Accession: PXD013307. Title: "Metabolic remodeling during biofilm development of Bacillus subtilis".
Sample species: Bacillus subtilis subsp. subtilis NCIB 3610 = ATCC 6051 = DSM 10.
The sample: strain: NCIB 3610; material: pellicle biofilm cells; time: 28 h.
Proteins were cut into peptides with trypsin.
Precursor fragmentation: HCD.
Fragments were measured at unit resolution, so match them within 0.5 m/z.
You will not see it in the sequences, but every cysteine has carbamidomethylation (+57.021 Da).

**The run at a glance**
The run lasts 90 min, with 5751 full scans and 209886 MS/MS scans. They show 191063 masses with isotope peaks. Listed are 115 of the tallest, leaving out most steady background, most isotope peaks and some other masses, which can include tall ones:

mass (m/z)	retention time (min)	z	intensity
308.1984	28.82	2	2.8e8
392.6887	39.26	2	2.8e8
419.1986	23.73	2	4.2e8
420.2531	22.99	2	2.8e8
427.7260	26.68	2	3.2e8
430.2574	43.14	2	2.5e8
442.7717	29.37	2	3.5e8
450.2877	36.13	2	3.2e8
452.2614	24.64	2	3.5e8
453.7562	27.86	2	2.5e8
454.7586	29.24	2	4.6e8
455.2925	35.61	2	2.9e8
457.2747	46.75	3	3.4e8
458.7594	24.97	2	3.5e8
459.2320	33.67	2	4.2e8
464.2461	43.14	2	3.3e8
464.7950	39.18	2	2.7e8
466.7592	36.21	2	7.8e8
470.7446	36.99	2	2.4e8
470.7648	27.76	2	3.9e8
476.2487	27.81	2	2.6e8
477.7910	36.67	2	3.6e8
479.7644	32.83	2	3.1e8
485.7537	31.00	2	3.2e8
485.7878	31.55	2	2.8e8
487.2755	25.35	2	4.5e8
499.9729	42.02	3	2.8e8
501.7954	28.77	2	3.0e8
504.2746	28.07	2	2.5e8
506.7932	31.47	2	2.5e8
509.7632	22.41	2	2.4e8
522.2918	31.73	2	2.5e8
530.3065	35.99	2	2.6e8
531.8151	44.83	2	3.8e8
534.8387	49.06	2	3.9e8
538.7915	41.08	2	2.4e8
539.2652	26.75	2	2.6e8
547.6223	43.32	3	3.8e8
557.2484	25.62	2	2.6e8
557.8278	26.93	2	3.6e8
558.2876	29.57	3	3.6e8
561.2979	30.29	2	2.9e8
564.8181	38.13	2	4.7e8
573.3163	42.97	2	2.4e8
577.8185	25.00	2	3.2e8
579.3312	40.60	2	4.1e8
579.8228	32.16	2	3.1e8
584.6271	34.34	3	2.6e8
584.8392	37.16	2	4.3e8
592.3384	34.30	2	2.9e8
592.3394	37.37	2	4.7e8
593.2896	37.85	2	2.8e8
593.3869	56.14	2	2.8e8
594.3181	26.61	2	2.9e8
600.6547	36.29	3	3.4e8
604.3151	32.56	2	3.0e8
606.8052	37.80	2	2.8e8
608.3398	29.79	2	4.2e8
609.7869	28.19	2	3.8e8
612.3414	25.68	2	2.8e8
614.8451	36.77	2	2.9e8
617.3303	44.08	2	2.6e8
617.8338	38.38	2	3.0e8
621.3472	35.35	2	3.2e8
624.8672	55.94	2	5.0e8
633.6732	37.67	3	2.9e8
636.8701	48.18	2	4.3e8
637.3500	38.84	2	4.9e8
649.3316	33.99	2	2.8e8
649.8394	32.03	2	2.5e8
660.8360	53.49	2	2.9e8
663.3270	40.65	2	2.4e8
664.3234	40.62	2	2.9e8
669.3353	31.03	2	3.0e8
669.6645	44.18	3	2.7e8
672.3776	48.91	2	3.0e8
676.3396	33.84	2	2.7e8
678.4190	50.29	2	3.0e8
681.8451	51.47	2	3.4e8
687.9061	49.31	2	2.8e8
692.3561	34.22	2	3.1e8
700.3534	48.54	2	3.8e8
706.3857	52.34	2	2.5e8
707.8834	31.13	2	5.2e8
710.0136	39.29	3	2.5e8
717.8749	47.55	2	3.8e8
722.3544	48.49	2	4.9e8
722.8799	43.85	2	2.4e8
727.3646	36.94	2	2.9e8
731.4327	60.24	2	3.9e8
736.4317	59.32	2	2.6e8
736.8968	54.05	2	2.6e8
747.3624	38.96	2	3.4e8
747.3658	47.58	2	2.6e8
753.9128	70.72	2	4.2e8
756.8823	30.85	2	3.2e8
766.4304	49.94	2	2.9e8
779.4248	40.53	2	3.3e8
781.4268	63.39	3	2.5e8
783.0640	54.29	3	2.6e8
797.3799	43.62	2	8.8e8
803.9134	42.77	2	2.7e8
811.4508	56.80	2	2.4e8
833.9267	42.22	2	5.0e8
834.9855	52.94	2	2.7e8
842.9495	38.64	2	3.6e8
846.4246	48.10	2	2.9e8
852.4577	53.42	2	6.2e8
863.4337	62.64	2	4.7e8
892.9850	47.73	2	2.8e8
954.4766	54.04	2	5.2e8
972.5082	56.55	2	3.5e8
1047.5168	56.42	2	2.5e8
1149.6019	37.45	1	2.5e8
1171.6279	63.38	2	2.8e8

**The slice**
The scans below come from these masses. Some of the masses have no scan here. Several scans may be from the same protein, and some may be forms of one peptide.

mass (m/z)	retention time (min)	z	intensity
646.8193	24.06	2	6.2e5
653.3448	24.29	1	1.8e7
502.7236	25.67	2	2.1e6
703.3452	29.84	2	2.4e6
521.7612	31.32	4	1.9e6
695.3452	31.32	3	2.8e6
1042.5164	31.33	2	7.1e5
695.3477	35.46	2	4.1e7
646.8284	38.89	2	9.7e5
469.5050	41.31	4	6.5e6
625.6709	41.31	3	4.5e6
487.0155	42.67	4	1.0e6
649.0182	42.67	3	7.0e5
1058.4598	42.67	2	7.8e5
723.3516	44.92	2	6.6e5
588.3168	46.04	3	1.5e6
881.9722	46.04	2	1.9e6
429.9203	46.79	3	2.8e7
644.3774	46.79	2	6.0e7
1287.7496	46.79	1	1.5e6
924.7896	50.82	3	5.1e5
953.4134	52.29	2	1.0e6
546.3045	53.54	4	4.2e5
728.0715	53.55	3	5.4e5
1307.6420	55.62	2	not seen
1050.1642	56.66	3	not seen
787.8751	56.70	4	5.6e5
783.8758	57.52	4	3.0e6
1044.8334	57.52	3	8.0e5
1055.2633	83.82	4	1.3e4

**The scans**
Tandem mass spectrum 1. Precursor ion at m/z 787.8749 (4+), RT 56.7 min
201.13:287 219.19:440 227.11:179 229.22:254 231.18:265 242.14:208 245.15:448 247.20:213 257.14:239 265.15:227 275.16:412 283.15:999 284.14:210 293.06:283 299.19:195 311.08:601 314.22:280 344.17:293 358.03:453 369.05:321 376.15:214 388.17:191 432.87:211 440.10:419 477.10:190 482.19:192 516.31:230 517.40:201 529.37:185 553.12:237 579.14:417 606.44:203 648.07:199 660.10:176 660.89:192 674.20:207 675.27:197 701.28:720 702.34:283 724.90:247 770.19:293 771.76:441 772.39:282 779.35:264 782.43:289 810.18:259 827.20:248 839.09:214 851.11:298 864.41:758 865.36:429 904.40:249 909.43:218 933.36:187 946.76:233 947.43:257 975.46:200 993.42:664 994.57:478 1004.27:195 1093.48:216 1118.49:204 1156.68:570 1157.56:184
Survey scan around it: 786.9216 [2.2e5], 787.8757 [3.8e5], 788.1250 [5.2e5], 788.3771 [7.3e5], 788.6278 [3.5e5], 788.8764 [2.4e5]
Ions assigned:
- 257.14: y2-H2O+
- 275.16: y2+
- 283.15: a2+
- 293.06: b2-H2O+
- 311.08: b2+
- 388.17: y3+
- 432.87: y7++
- 440.10: b3+
- 516.31: y4+
- 701.28: y6+
- 702.34: y6+ isotope
- 724.90: y11++
- 782.43: y12++
- 839.09: y13++
- 851.11: b14++
- 864.41: y7+
- 865.36: y7+ isotope
- 975.46: y8-H2O+
- 993.42: y8+
- 994.57: y8+ isotope
- 1156.68: y9+
- 1157.56: y9+ isotope
Top hit: M[+15.9949]YETEGFKLEDILDEYYEYGQQIKK
Reliability: 0.99
Protein: Adenylosuccinate synthetase (purA, P29726)

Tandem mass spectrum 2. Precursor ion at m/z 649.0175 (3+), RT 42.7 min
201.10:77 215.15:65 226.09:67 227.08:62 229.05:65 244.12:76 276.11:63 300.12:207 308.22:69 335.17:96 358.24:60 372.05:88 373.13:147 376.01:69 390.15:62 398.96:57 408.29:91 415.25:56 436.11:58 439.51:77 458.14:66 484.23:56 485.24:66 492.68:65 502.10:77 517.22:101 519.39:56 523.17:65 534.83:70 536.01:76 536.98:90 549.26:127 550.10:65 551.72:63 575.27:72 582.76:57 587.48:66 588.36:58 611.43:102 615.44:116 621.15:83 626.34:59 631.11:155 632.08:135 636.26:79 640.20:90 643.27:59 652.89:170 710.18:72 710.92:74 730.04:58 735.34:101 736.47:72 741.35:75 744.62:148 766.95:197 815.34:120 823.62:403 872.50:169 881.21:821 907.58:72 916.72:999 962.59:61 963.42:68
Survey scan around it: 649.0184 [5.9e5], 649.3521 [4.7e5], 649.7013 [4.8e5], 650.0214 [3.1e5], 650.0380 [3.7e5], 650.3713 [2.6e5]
Ions assigned: nothing assigned
Top hit: unassigned

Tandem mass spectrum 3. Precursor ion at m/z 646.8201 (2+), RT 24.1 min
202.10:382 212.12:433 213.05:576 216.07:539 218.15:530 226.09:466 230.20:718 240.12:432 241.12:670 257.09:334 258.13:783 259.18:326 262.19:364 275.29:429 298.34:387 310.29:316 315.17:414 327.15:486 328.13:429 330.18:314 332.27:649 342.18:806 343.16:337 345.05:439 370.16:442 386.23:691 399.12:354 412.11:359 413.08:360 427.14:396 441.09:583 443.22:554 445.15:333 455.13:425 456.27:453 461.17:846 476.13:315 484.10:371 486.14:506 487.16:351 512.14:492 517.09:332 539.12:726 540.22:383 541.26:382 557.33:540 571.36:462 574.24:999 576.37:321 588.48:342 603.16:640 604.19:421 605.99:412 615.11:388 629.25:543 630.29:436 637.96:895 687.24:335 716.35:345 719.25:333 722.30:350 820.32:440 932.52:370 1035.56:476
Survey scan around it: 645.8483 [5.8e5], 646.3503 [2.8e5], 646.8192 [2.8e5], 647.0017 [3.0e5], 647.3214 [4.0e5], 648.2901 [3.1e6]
Ions assigned: nothing assigned
Top hit: unknown

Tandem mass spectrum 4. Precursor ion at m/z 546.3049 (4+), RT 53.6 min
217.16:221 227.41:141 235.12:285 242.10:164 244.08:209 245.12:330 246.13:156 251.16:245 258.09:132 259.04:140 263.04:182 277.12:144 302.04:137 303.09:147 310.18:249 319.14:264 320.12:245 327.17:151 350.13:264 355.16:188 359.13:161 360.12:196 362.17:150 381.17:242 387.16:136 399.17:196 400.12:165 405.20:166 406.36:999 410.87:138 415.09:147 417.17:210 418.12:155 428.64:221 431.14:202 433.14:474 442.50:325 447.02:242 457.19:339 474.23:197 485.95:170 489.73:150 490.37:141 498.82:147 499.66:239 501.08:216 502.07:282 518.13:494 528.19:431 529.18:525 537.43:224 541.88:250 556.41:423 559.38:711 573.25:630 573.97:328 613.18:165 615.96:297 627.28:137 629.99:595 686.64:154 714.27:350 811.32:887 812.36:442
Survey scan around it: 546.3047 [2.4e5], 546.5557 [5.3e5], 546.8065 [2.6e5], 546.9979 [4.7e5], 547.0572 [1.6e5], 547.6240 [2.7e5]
Ions assigned:
- 263.04: b2+
- 302.04: b3-H2O+
- 310.18: y2+
- 405.20: a4+
- 406.36: y7++
- 433.14: b4+
- 457.19: y3+
- 573.25: b9++
- 627.28: y5+
- 629.99: b10++
- 714.27: y6+
- 811.32: y7+
- 812.36: y7+ isotope
Top hit: FDGITYK[+70.0419]LHLIPSGIFYK
Reliability: 0.80
Protein: Adenylosuccinate synthetase (purA, P29726), if the peptide is right

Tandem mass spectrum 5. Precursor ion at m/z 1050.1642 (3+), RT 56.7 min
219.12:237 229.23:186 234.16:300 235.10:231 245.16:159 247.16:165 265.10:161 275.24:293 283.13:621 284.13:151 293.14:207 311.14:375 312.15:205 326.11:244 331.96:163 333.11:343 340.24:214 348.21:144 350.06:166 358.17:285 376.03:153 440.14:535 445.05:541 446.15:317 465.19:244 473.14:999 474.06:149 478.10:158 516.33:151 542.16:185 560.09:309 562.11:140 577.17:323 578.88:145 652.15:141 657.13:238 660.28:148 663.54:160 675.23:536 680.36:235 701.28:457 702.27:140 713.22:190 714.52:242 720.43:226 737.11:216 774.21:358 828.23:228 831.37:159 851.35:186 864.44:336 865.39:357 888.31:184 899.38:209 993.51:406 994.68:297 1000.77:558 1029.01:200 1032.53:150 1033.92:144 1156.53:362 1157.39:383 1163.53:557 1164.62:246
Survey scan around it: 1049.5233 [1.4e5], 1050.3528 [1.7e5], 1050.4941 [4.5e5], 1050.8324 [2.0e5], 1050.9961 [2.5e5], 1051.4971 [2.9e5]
Same neutral mass as scan 1, in a different charge state and at about the same time. The peaks in common include scan 1's b3+, b14++, y2+, y4+, y6+, y7+, y8+ and y9+.
Ions assigned:
- 275.24: y2+
- 283.13: a2+
- 293.14: b2-H2O+
- 311.14: b2+
- 440.14: b3+
- 516.33: y4+
- 578.88: y9++
- 652.15: b5-H2O+
- 660.28: y10++
- 680.36: b11++
- 701.28: y6+
- 702.27: y6+ isotope
- 737.11: b12++
- 851.35: b14++
- 864.44: y7+
- 993.51: y8+
- 994.68: y8+ isotope
- 1156.53: y9+
Top hit: M[+15.9949]YETEGFKLEDILDEYYEYGQQIKK
Reliability: 0.99
Protein: Adenylosuccinate synthetase (purA, P29726)

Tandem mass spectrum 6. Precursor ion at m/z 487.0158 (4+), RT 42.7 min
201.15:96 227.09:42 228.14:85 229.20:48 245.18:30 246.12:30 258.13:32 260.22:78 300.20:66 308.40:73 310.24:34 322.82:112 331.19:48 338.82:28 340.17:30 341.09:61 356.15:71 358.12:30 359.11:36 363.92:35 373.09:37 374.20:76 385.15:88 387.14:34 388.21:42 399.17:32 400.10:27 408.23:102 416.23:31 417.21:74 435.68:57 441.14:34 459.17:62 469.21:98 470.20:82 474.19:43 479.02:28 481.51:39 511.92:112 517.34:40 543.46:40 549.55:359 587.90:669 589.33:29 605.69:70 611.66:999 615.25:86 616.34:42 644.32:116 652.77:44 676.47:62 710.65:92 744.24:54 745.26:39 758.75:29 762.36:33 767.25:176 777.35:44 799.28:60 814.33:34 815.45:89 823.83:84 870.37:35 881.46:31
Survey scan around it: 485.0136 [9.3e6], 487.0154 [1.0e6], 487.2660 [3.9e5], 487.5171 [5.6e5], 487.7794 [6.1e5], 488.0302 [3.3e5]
Ions assigned:
- 300.20: b3+
- 385.15: a4+
- 408.23: y6++
- 417.21: y3+
- 511.92: y12+++
- 517.34: y8++
- 549.55: y13+++
- 587.90: y14+++
- 611.66: y15+++
- 615.25: y4+
- 616.34: y4+ isotope
- 644.32: y10-NH3++ or y10-H2O++
- 710.65: y11++
- 767.25: y12++
- 815.45: y6+
- 823.83: y13++
Top hit: IADLLDRDAFAEK[+70.0419]LER
Reliability: 0.55
Protein: Adenylosuccinate synthetase (purA, P29726), if the peptide is right

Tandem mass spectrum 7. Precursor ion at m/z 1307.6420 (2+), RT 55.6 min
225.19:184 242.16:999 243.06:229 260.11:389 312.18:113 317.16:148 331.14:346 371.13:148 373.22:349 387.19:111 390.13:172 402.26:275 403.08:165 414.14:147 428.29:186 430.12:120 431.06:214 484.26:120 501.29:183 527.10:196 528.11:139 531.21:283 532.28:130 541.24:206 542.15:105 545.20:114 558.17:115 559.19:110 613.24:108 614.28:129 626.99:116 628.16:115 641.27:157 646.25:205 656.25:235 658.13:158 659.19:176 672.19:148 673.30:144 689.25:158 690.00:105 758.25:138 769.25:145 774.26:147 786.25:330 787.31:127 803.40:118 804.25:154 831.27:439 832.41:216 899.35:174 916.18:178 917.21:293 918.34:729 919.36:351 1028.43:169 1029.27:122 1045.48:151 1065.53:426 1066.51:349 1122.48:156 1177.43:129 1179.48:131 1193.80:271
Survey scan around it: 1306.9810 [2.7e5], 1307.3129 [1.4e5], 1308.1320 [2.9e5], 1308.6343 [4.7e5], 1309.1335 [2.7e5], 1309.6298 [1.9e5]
Ions assigned: nothing assigned
Top hit: no confident match

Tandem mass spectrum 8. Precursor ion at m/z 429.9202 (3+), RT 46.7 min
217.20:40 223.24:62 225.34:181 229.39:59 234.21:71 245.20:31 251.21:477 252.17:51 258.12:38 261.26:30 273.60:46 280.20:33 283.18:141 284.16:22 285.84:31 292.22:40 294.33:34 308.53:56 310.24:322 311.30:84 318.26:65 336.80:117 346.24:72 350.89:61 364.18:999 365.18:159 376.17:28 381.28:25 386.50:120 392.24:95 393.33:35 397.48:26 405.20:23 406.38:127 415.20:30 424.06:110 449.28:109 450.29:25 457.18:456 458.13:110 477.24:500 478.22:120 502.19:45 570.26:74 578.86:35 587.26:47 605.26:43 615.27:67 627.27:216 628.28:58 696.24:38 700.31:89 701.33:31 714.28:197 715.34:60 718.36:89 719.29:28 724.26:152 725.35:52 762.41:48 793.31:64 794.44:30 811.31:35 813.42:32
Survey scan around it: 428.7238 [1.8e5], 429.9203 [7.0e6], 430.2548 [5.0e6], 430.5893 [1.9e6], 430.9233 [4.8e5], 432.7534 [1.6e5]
Ions assigned:
- 251.21: b2+
- 310.24: y2+
- 364.18: b3+
- 365.18: b3+ isotope
- 392.24: y10+++
- 406.38: y7++
- 424.06: precursor-H2O+++
- 449.28: a4+
- 457.18: y3+
- 458.13: y3+ isotope
- 477.24: b4+
- 478.22: b4+ isotope
- 570.26: y4+
- 627.27: y5+
- 628.28: y5+ isotope
- 700.31: b7-H2O+
- 701.33: b7-H2O+ isotope
- 714.28: y6+
- 715.34: y6+ isotope
- 718.36: b7+
- 719.29: b7+ isotope
- 811.31: y7+
- 813.42: b8-H2O+
Top hit: LHLIPSGIFYK
Reliability: 0.99
Protein: Adenylosuccinate synthetase (purA, P29726)

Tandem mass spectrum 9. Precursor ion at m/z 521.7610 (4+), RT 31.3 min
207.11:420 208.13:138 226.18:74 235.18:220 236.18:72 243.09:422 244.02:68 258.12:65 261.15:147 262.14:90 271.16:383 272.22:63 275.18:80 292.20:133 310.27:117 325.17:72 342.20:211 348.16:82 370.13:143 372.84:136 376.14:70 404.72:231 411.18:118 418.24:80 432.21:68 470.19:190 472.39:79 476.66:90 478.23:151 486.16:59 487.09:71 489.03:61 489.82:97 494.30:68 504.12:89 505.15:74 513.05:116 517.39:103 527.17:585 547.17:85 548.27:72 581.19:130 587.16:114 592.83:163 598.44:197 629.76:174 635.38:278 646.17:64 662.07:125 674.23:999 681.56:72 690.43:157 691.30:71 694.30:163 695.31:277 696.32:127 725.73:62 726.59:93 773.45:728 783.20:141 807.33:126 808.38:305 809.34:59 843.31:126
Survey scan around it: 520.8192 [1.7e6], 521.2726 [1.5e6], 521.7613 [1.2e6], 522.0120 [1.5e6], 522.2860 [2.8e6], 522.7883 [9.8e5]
Ions assigned:
- 275.18: b2-NH3+
- 292.20: b2+ or y2-H2O+
- 310.27: y2+
- 411.18: y3+
- 517.39: precursor-H2O++++
- 581.19: y5+
- 662.07: y11++
- 690.43: y12++
- 695.31: b13++
- 783.20: y14++
- 843.31: y7+
Top hit: YQGGNNAGHTIKFDGITYK
Reliability: 0.99
Protein: Adenylosuccinate synthetase (purA, P29726)

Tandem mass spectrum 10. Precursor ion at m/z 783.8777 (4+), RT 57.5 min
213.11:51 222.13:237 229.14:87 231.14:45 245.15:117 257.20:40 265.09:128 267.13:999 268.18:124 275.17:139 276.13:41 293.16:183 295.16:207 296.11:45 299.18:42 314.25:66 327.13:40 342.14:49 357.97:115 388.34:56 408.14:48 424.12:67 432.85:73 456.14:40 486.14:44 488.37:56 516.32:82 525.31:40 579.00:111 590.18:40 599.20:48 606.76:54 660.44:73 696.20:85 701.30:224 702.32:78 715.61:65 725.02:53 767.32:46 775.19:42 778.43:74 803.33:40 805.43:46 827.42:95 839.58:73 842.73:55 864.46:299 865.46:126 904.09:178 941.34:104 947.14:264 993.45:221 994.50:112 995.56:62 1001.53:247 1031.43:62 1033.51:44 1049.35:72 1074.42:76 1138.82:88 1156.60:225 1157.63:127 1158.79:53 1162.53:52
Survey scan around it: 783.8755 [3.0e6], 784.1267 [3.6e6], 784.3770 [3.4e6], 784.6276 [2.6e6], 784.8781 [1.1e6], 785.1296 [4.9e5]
Against scan 1, this peptide measures about 15.99 Da lighter. The peaks in common include scan 1's y3+, y4+, y6+, y7+, y7++, y8+, y9+ and y11++. Shifted by that mass: that scan's b2+ to 295.16, b3+ to 424.12.
Ions assigned:
- 257.20: y2-H2O+
- 267.13: a2+
- 275.17: y2+
- 295.16: b2+
- 388.34: y3+
- 424.12: b3+
- 432.85: y7++
- 516.32: y4+
- 525.31: b4+
- 579.00: y9++
- 660.44: y10++
- 701.30: y6+
- 702.32: y6+ isotope
- 725.02: y11++
- 827.42: y20+++
- 864.46: y7+
- 865.46: y7+ isotope
- 904.09: y22+++
- 947.14: y23+++
- 993.45: y8+
- 994.50: y8+ isotope
- 1156.60: y9+
- 1157.63: y9+ isotope
Top hit: MYETEGFKLEDILDEYYEYGQQIKK
Reliability: 0.99
Protein: Adenylosuccinate synthetase (purA, P29726)

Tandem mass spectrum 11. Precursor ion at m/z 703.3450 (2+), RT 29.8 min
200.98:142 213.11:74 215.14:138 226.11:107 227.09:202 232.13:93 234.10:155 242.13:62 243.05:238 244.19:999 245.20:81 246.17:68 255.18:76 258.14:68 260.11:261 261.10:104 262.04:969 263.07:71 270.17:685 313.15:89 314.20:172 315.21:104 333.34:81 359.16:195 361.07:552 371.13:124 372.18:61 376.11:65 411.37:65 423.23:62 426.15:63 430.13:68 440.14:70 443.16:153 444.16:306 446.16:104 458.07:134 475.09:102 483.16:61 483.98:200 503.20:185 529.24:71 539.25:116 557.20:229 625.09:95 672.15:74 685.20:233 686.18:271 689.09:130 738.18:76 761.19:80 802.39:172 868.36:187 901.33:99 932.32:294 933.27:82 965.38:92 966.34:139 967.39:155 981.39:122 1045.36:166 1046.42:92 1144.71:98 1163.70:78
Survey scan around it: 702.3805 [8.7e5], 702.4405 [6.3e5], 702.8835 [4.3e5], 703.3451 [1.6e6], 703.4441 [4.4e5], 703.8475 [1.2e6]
Ions assigned:
- 226.11: y2-H2O+
- 227.09: y2-NH3+
- 234.10: a2+
- 244.19: y2+
- 262.04: b2+
- 359.16: y3+
- 361.07: b3+
- 440.14: y4-H2O+
- 446.16: a4+
- 458.07: y4+
- 503.20: a5+
- 539.25: y5-H2O+
- 557.20: y5+
- 685.20: b7-NH3+
- 761.19: y7+
- 932.32: y9+
- 933.27: y9+ isotope
- 1045.36: y10+
- 1046.42: y10+ isotope
Top hit: TCVIGNGM[+15.9949]VVDPK
Reliability: 0.99
Protein: Adenylosuccinate synthetase (purA, P29726)

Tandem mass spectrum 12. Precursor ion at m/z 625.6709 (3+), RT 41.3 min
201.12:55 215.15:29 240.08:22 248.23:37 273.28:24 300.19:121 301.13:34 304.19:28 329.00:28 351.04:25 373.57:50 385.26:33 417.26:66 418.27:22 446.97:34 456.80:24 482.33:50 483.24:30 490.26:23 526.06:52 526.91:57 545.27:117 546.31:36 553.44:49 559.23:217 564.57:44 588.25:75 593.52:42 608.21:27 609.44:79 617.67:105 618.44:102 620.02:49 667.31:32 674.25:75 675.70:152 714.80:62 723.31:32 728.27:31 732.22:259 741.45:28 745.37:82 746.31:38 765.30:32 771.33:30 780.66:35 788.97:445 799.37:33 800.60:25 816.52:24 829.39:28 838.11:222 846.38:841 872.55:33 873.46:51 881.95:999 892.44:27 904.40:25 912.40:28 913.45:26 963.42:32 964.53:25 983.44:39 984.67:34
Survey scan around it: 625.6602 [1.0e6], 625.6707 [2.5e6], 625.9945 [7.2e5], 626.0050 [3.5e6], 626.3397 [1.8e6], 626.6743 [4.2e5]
Ions assigned:
- 300.19: b3+
- 304.19: y2+
- 417.26: y3+
- 418.27: y3+ isotope
- 545.27: y4+
- 546.31: y4+ isotope
- 617.67: y10++
- 674.25: y5+
- 675.70: y11++
- 732.22: y12++
- 745.37: y6+
- 746.31: y6+ isotope
- 846.38: y14++
- 881.95: y15++
- 892.44: y7+
- 912.40: b8+
- 963.42: y8+
- 983.44: b9+
Top hit: IADLLDRDAFAEKLER
Reliability: 0.99
Protein: Adenylosuccinate synthetase (purA, P29726)

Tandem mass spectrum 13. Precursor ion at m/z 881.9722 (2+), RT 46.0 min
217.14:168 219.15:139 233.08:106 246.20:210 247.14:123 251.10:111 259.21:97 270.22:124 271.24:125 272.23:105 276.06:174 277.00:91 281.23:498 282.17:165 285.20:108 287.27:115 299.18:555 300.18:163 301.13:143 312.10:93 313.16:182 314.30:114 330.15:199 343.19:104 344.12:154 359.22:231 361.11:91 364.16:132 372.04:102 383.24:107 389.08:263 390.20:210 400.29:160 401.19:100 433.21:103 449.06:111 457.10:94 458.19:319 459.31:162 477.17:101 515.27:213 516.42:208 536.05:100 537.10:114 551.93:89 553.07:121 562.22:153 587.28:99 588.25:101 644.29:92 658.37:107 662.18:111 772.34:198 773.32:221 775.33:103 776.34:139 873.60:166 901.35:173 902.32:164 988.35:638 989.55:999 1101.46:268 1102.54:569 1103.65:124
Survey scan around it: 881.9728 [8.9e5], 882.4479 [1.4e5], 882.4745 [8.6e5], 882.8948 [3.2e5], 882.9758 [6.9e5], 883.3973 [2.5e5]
Ions assigned:
- 246.20: y2+
- 271.24: a3+
- 281.23: b3-H2O+
- 299.18: b3+
- 359.22: y3+
- 383.24: b4-NH3+
- 400.29: b4+
- 458.19: y4+
- 515.27: b5+
- 587.28: y5+
- 644.29: b6-H2O+
- 658.37: y6+
- 662.18: b6+
- 772.34: y7+
- 775.33: b7+
- 901.35: y8+
- 988.35: y9+
- 1101.46: y10+
Top hit: GKITDFLSENAEVIAR
Reliability: 0.99
Protein: Adenylosuccinate synthetase (purA, P29726)

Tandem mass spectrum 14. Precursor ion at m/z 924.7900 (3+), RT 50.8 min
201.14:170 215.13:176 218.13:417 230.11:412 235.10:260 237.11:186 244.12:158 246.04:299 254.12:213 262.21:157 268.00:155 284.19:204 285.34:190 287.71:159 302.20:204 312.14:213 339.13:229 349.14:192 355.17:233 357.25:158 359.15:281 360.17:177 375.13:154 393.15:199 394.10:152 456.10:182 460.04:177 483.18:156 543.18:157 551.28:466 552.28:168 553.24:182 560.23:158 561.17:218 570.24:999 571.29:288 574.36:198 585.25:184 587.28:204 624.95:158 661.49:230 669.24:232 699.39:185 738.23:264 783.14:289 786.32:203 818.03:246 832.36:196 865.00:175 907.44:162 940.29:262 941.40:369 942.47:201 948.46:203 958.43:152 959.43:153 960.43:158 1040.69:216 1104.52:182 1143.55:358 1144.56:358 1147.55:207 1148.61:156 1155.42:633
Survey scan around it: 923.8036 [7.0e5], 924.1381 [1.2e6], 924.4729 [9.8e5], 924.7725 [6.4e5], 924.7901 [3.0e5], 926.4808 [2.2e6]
Ions assigned: nothing assigned
Top hit: unassigned

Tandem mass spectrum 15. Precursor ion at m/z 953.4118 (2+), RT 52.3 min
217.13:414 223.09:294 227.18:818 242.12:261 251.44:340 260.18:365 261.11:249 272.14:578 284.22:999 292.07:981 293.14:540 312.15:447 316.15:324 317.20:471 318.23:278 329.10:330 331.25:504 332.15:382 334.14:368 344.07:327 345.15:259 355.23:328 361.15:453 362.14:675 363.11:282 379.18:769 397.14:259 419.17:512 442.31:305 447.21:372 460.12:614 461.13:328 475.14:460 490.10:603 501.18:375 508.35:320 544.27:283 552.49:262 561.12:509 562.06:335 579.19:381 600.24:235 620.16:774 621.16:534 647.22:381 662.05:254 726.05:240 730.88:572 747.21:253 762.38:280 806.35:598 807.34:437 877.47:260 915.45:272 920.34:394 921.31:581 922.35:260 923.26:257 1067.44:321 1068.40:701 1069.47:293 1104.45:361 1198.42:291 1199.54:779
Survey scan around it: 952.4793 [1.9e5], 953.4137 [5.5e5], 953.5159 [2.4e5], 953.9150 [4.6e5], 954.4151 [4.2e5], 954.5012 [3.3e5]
Ions assigned:
- 217.13: b2+
- 242.12: y2-H2O+
- 260.18: y2+
- 331.25: y3+
- 362.14: b3-H2O+
- 460.12: y4+
- 490.10: b4-H2O+
- 508.35: b4+
- 561.12: b5-H2O+
- 579.19: b5+
- 600.24: y9++
- 620.16: y5+
- 806.35: y6+
- 920.34: y7+
- 1067.44: y8+
- 1198.42: y9+
Top hit: ESYQAEMFNWCEALK
Reliability: 0.99
Protein: Probable superoxide dismutase [Fe] (sodF, O35023)

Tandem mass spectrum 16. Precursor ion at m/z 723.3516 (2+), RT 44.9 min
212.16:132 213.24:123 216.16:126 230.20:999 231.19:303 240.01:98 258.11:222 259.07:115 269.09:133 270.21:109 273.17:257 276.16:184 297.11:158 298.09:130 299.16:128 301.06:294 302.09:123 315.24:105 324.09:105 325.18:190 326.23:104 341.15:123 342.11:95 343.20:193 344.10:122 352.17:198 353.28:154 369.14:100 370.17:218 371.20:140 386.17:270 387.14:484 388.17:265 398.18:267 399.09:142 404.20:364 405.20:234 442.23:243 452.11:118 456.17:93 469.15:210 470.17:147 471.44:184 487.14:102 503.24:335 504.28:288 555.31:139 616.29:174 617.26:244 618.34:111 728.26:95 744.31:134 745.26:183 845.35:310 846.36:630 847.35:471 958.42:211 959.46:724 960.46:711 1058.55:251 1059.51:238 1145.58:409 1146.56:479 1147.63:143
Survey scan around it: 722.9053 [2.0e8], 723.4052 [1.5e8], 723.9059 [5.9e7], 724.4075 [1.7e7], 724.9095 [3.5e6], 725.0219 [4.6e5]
Ions assigned: nothing assigned
Top hit: unassigned

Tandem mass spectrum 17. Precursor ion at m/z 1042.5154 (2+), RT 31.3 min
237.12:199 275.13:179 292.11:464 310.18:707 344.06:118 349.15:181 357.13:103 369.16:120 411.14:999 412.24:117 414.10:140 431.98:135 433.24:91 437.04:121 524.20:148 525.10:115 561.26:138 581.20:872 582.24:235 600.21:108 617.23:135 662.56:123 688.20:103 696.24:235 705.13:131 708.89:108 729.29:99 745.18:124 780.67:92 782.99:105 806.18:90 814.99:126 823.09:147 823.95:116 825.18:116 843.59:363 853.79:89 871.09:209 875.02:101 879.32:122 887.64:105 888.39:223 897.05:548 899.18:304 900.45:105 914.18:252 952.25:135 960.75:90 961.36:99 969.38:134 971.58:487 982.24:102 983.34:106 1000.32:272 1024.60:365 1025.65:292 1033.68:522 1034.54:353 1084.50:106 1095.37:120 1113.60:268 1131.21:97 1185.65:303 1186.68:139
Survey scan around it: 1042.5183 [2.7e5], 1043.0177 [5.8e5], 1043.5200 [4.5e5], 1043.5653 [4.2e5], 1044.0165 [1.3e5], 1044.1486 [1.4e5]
The same neutral mass as scan 9, at another charge and at about the same time. Recurring here: that scan's y2+, y3+, y5+, y7+ and y14++.
Ions assigned:
- 275.13: b2-NH3+
- 292.11: b2+
- 310.18: y2+
- 349.15: b3+
- 411.14: y3+
- 412.24: y3+ isotope
- 524.20: y4+
- 581.20: y5+
- 582.24: y5+ isotope
- 617.23: b6-NH3+
- 688.20: b7-NH3+
- 696.24: y6+
- 705.13: b7+
- 745.18: b8-NH3+
- 782.99: y14++
- 843.59: y7+
- 897.05: y17++
- 899.18: b9+
- 971.58: y8+
- 983.34: b10-NH3+
- 1000.32: b10+
- 1033.68: precursor-H2O++
- 1084.50: y9+
- 1113.60: b11+
- 1185.65: y10+
- 1186.68: y10+ isotope
Top hit: YQGGNNAGHTIKFDGITYK
Reliability: 0.99
Protein: Adenylosuccinate synthetase (purA, P29726)

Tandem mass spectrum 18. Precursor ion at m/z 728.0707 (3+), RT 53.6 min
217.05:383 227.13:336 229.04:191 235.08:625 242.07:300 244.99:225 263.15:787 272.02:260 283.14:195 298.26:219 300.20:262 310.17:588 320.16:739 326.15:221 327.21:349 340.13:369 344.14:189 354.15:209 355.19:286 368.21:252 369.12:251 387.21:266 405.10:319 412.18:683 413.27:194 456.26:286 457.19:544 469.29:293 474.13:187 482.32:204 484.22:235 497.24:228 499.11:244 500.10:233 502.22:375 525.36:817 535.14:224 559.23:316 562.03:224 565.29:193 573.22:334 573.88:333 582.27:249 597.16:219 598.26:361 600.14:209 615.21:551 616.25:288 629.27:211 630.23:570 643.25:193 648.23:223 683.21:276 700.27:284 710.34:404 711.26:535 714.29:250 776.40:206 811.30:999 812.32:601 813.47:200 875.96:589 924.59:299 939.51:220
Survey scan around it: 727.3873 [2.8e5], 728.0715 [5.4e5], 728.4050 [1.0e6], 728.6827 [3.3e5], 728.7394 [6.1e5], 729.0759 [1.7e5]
Ions assigned: nothing assigned
Top hit: unknown

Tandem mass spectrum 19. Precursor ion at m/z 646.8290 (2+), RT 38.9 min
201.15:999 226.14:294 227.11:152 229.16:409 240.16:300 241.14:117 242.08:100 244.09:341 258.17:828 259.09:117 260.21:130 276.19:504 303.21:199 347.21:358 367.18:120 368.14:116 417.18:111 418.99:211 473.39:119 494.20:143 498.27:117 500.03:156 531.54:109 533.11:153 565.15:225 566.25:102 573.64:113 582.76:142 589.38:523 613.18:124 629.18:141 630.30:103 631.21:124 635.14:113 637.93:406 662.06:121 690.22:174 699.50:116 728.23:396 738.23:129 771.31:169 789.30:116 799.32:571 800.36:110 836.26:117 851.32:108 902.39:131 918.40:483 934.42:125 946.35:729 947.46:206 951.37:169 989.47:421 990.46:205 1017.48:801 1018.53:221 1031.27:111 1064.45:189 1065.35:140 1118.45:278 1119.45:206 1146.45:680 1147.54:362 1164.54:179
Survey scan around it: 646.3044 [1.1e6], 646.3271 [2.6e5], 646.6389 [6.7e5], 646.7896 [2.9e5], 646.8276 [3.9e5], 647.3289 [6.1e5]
Ions assigned:
- 201.15: a2+
- 229.16: b2+
- 276.19: y2+
- 347.21: y3+
- 494.20: y4+
- 565.15: y5+
- 566.25: y5+ isotope
- 589.38: y10++
- 613.18: b5+
- 637.93: precursor-H2O++
- 728.23: b6+
- 799.32: b7+
- 800.36: b7+ isotope
- 836.26: y7+
- 934.42: y8-NH3+
- 946.35: b8+
- 947.46: b8+ isotope
- 951.37: y8+
- 1017.48: b9+
- 1018.53: b9+ isotope
- 1064.45: y9+
- 1065.35: y9+ isotope
- 1146.45: b10+
- 1147.54: b10+ isotope
Top hit: DLLDRDAFAEK
Reliability: 0.99
Protein: Adenylosuccinate synthetase (purA, P29726)

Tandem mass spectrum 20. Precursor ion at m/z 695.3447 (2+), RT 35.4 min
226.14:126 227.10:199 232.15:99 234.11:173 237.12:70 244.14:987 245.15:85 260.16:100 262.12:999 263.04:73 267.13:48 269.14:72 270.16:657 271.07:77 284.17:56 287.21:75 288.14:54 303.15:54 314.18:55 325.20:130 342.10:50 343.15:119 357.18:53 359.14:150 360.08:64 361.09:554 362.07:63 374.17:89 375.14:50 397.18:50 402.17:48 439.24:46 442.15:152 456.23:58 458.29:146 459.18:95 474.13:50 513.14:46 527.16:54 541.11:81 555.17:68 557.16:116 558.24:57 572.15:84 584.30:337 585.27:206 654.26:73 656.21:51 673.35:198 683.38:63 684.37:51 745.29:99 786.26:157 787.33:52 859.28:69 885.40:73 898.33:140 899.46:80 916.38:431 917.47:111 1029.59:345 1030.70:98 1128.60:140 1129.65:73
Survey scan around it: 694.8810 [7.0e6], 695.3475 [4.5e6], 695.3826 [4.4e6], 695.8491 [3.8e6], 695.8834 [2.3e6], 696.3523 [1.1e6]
Relative to scan 11, this peptide measures about 16.00 Da lighter. Recurring here: scan 11's b2+, b3+, y2+, y3+, y4+ and y5+. Moved by the same mass: scan 11's y7+ to 745.29, y9+ to 916.38, y10+ to 1029.59.
Ions assigned:
- 226.14: y2-H2O+
- 227.10: y2-NH3+
- 234.11: a2+
- 244.14: y2+
- 262.12: b2+
- 342.10: y3-NH3+
- 343.15: b3-H2O+
- 359.14: y3+
- 361.09: b3+
- 362.07: b3+ isotope
- 456.23: b4-H2O+
- 458.29: y4+
- 474.13: b4+
- 513.14: b5-H2O+
- 557.16: y5+
- 558.24: y5+ isotope
- 745.29: y7+
- 898.33: y9-H2O+
- 899.46: y9-H2O+ isotope
- 916.38: y9+
- 917.47: y9+ isotope
- 1029.59: y10+
- 1030.70: y10+ isotope
- 1128.60: y11+
- 1129.65: y11+ isotope
Top hit: TCVIGNGMVVDPK
Reliability: 0.99
Protein: Adenylosuccinate synthetase (purA, P29726)

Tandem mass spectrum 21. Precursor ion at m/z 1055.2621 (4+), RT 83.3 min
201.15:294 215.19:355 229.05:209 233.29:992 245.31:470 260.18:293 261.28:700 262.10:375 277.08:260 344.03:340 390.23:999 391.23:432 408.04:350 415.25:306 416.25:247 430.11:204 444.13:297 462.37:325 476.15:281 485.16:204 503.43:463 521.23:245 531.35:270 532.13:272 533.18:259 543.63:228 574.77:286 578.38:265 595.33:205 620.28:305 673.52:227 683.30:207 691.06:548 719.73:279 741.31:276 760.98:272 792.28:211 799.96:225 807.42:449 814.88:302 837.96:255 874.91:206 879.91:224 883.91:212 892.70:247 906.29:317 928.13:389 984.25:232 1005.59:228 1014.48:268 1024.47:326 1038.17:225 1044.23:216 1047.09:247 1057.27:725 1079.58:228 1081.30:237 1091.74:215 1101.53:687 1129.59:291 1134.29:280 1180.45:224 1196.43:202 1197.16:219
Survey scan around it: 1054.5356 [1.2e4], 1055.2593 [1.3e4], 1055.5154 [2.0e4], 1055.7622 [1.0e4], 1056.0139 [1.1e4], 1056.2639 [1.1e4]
Ions assigned: nothing assigned
Top hit: unknown

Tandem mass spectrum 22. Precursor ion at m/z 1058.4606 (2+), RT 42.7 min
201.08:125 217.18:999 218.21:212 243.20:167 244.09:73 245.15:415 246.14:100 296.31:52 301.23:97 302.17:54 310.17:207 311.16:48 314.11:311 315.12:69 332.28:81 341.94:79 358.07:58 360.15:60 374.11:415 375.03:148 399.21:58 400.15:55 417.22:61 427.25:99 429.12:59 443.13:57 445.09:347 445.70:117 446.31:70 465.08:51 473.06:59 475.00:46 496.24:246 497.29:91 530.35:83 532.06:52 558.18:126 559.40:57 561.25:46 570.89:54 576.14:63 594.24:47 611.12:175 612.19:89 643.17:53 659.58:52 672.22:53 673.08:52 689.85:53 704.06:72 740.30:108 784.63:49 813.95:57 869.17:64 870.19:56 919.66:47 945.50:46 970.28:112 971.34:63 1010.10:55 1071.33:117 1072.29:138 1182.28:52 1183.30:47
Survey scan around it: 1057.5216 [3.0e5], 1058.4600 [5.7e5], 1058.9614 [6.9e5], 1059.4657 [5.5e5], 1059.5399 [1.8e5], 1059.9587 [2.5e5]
Ions assigned:
- 217.18: a2+
- 245.15: b2+
- 310.17: y2+
- 374.11: b3+
- 375.03: b3+ isotope
- 417.22: a4+
- 427.25: b4-H2O+
- 445.09: b4+
- 496.24: y3+
- 497.29: y3+ isotope
- 530.35: a5+
- 558.18: b5+
- 594.24: y4-NH3+
- 611.12: y4+
- 612.19: y4+ isotope
- 740.30: y5+
- 869.17: y6+
- 970.28: y7+
- 971.34: y7+ isotope
- 1071.33: y8+
Top hit: MIEALEDDQTTEEDWYK
Reliability: 0.99
Protein: Probable superoxide dismutase [Fe] (sodF, O35023)

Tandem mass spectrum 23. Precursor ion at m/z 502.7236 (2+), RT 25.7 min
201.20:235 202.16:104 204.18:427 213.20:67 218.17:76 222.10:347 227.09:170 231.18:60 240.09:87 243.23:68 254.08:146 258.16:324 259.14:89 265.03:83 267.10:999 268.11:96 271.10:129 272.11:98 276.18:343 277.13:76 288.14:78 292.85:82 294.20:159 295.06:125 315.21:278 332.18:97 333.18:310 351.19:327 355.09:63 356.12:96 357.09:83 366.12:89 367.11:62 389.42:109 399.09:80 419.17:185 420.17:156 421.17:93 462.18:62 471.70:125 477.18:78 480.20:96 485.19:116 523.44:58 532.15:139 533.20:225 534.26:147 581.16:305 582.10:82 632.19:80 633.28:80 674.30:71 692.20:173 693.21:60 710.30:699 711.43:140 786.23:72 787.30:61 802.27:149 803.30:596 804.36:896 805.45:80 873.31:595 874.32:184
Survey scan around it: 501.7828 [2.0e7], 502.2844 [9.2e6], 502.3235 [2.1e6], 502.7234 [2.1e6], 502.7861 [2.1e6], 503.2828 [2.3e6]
Ions assigned:
- 267.10: a2+
- 276.18: y2-H2O+
- 294.20: y2+
- 333.18: y3-H2O+
- 351.19: y3+
- 462.18: y4-H2O+
- 480.20: y4+
- 581.16: y5+
- 582.10: y5+ isotope
- 710.30: y6+
- 711.43: y6+ isotope
- 873.31: y7+
- 874.32: y7+ isotope
Top hit: MYETEGFK
Reliability: 0.99
Protein: Adenylosuccinate synthetase (purA, P29726)

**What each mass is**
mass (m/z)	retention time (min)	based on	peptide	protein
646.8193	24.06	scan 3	unknown	-
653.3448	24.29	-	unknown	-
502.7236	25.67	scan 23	MYETEGFK	purA
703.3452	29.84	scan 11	TCVIGNGM[+15.9949]VVDPK	purA
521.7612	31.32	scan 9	YQGGNNAGHTIKFDGITYK	purA
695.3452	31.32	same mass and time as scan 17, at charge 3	YQGGNNAGHTIKFDGITYK	purA
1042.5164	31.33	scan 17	YQGGNNAGHTIKFDGITYK	purA
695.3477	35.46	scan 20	TCVIGNGMVVDPK	purA
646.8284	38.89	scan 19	DLLDRDAFAEK	purA
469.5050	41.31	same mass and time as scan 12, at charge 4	IADLLDRDAFAEKLER	purA
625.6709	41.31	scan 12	IADLLDRDAFAEKLER	purA
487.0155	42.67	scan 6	IADLLDRDAFAEK[+70.0419]LER (uncertain)	purA, if the peptide is right
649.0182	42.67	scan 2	unknown	-
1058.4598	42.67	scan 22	MIEALEDDQTTEEDWYK	sodF
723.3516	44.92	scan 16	unknown	-
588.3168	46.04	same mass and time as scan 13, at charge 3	GKITDFLSENAEVIAR	purA
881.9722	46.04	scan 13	GKITDFLSENAEVIAR	purA
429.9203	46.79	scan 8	LHLIPSGIFYK	purA
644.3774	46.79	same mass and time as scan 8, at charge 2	LHLIPSGIFYK	purA
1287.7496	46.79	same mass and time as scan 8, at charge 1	LHLIPSGIFYK	purA
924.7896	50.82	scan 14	unknown	-
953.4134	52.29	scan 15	ESYQAEMFNWCEALK	sodF
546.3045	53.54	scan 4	FDGITYK[+70.0419]LHLIPSGIFYK (uncertain)	purA, if the peptide is right
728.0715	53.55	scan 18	unknown	-
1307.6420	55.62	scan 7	unknown	-
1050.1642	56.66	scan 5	M[+15.9949]YETEGFKLEDILDEYYEYGQQIKK	purA
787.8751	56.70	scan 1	M[+15.9949]YETEGFKLEDILDEYYEYGQQIKK	purA
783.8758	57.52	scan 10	MYETEGFKLEDILDEYYEYGQQIKK	purA
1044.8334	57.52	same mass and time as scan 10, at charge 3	MYETEGFKLEDILDEYYEYGQQIKK	purA
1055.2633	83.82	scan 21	unknown	-

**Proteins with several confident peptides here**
- Scans 1, 5, 8, 9, 10, 11, 12, 13, 17, 19, 20 and 23: 8 peptides of Adenylosuccinate synthetase (purA, P29726). These scans cover residues 17-62, 65-77, 147-162 and 174-198 of its 430 residues. Scans 4 and 6 may belong here too.
- Scans 15 and 22: 2 peptides of Probable superoxide dismutase [Fe] (sodF, O35023). These scans cover residues 4-18 and 37-53 of its 281 residues.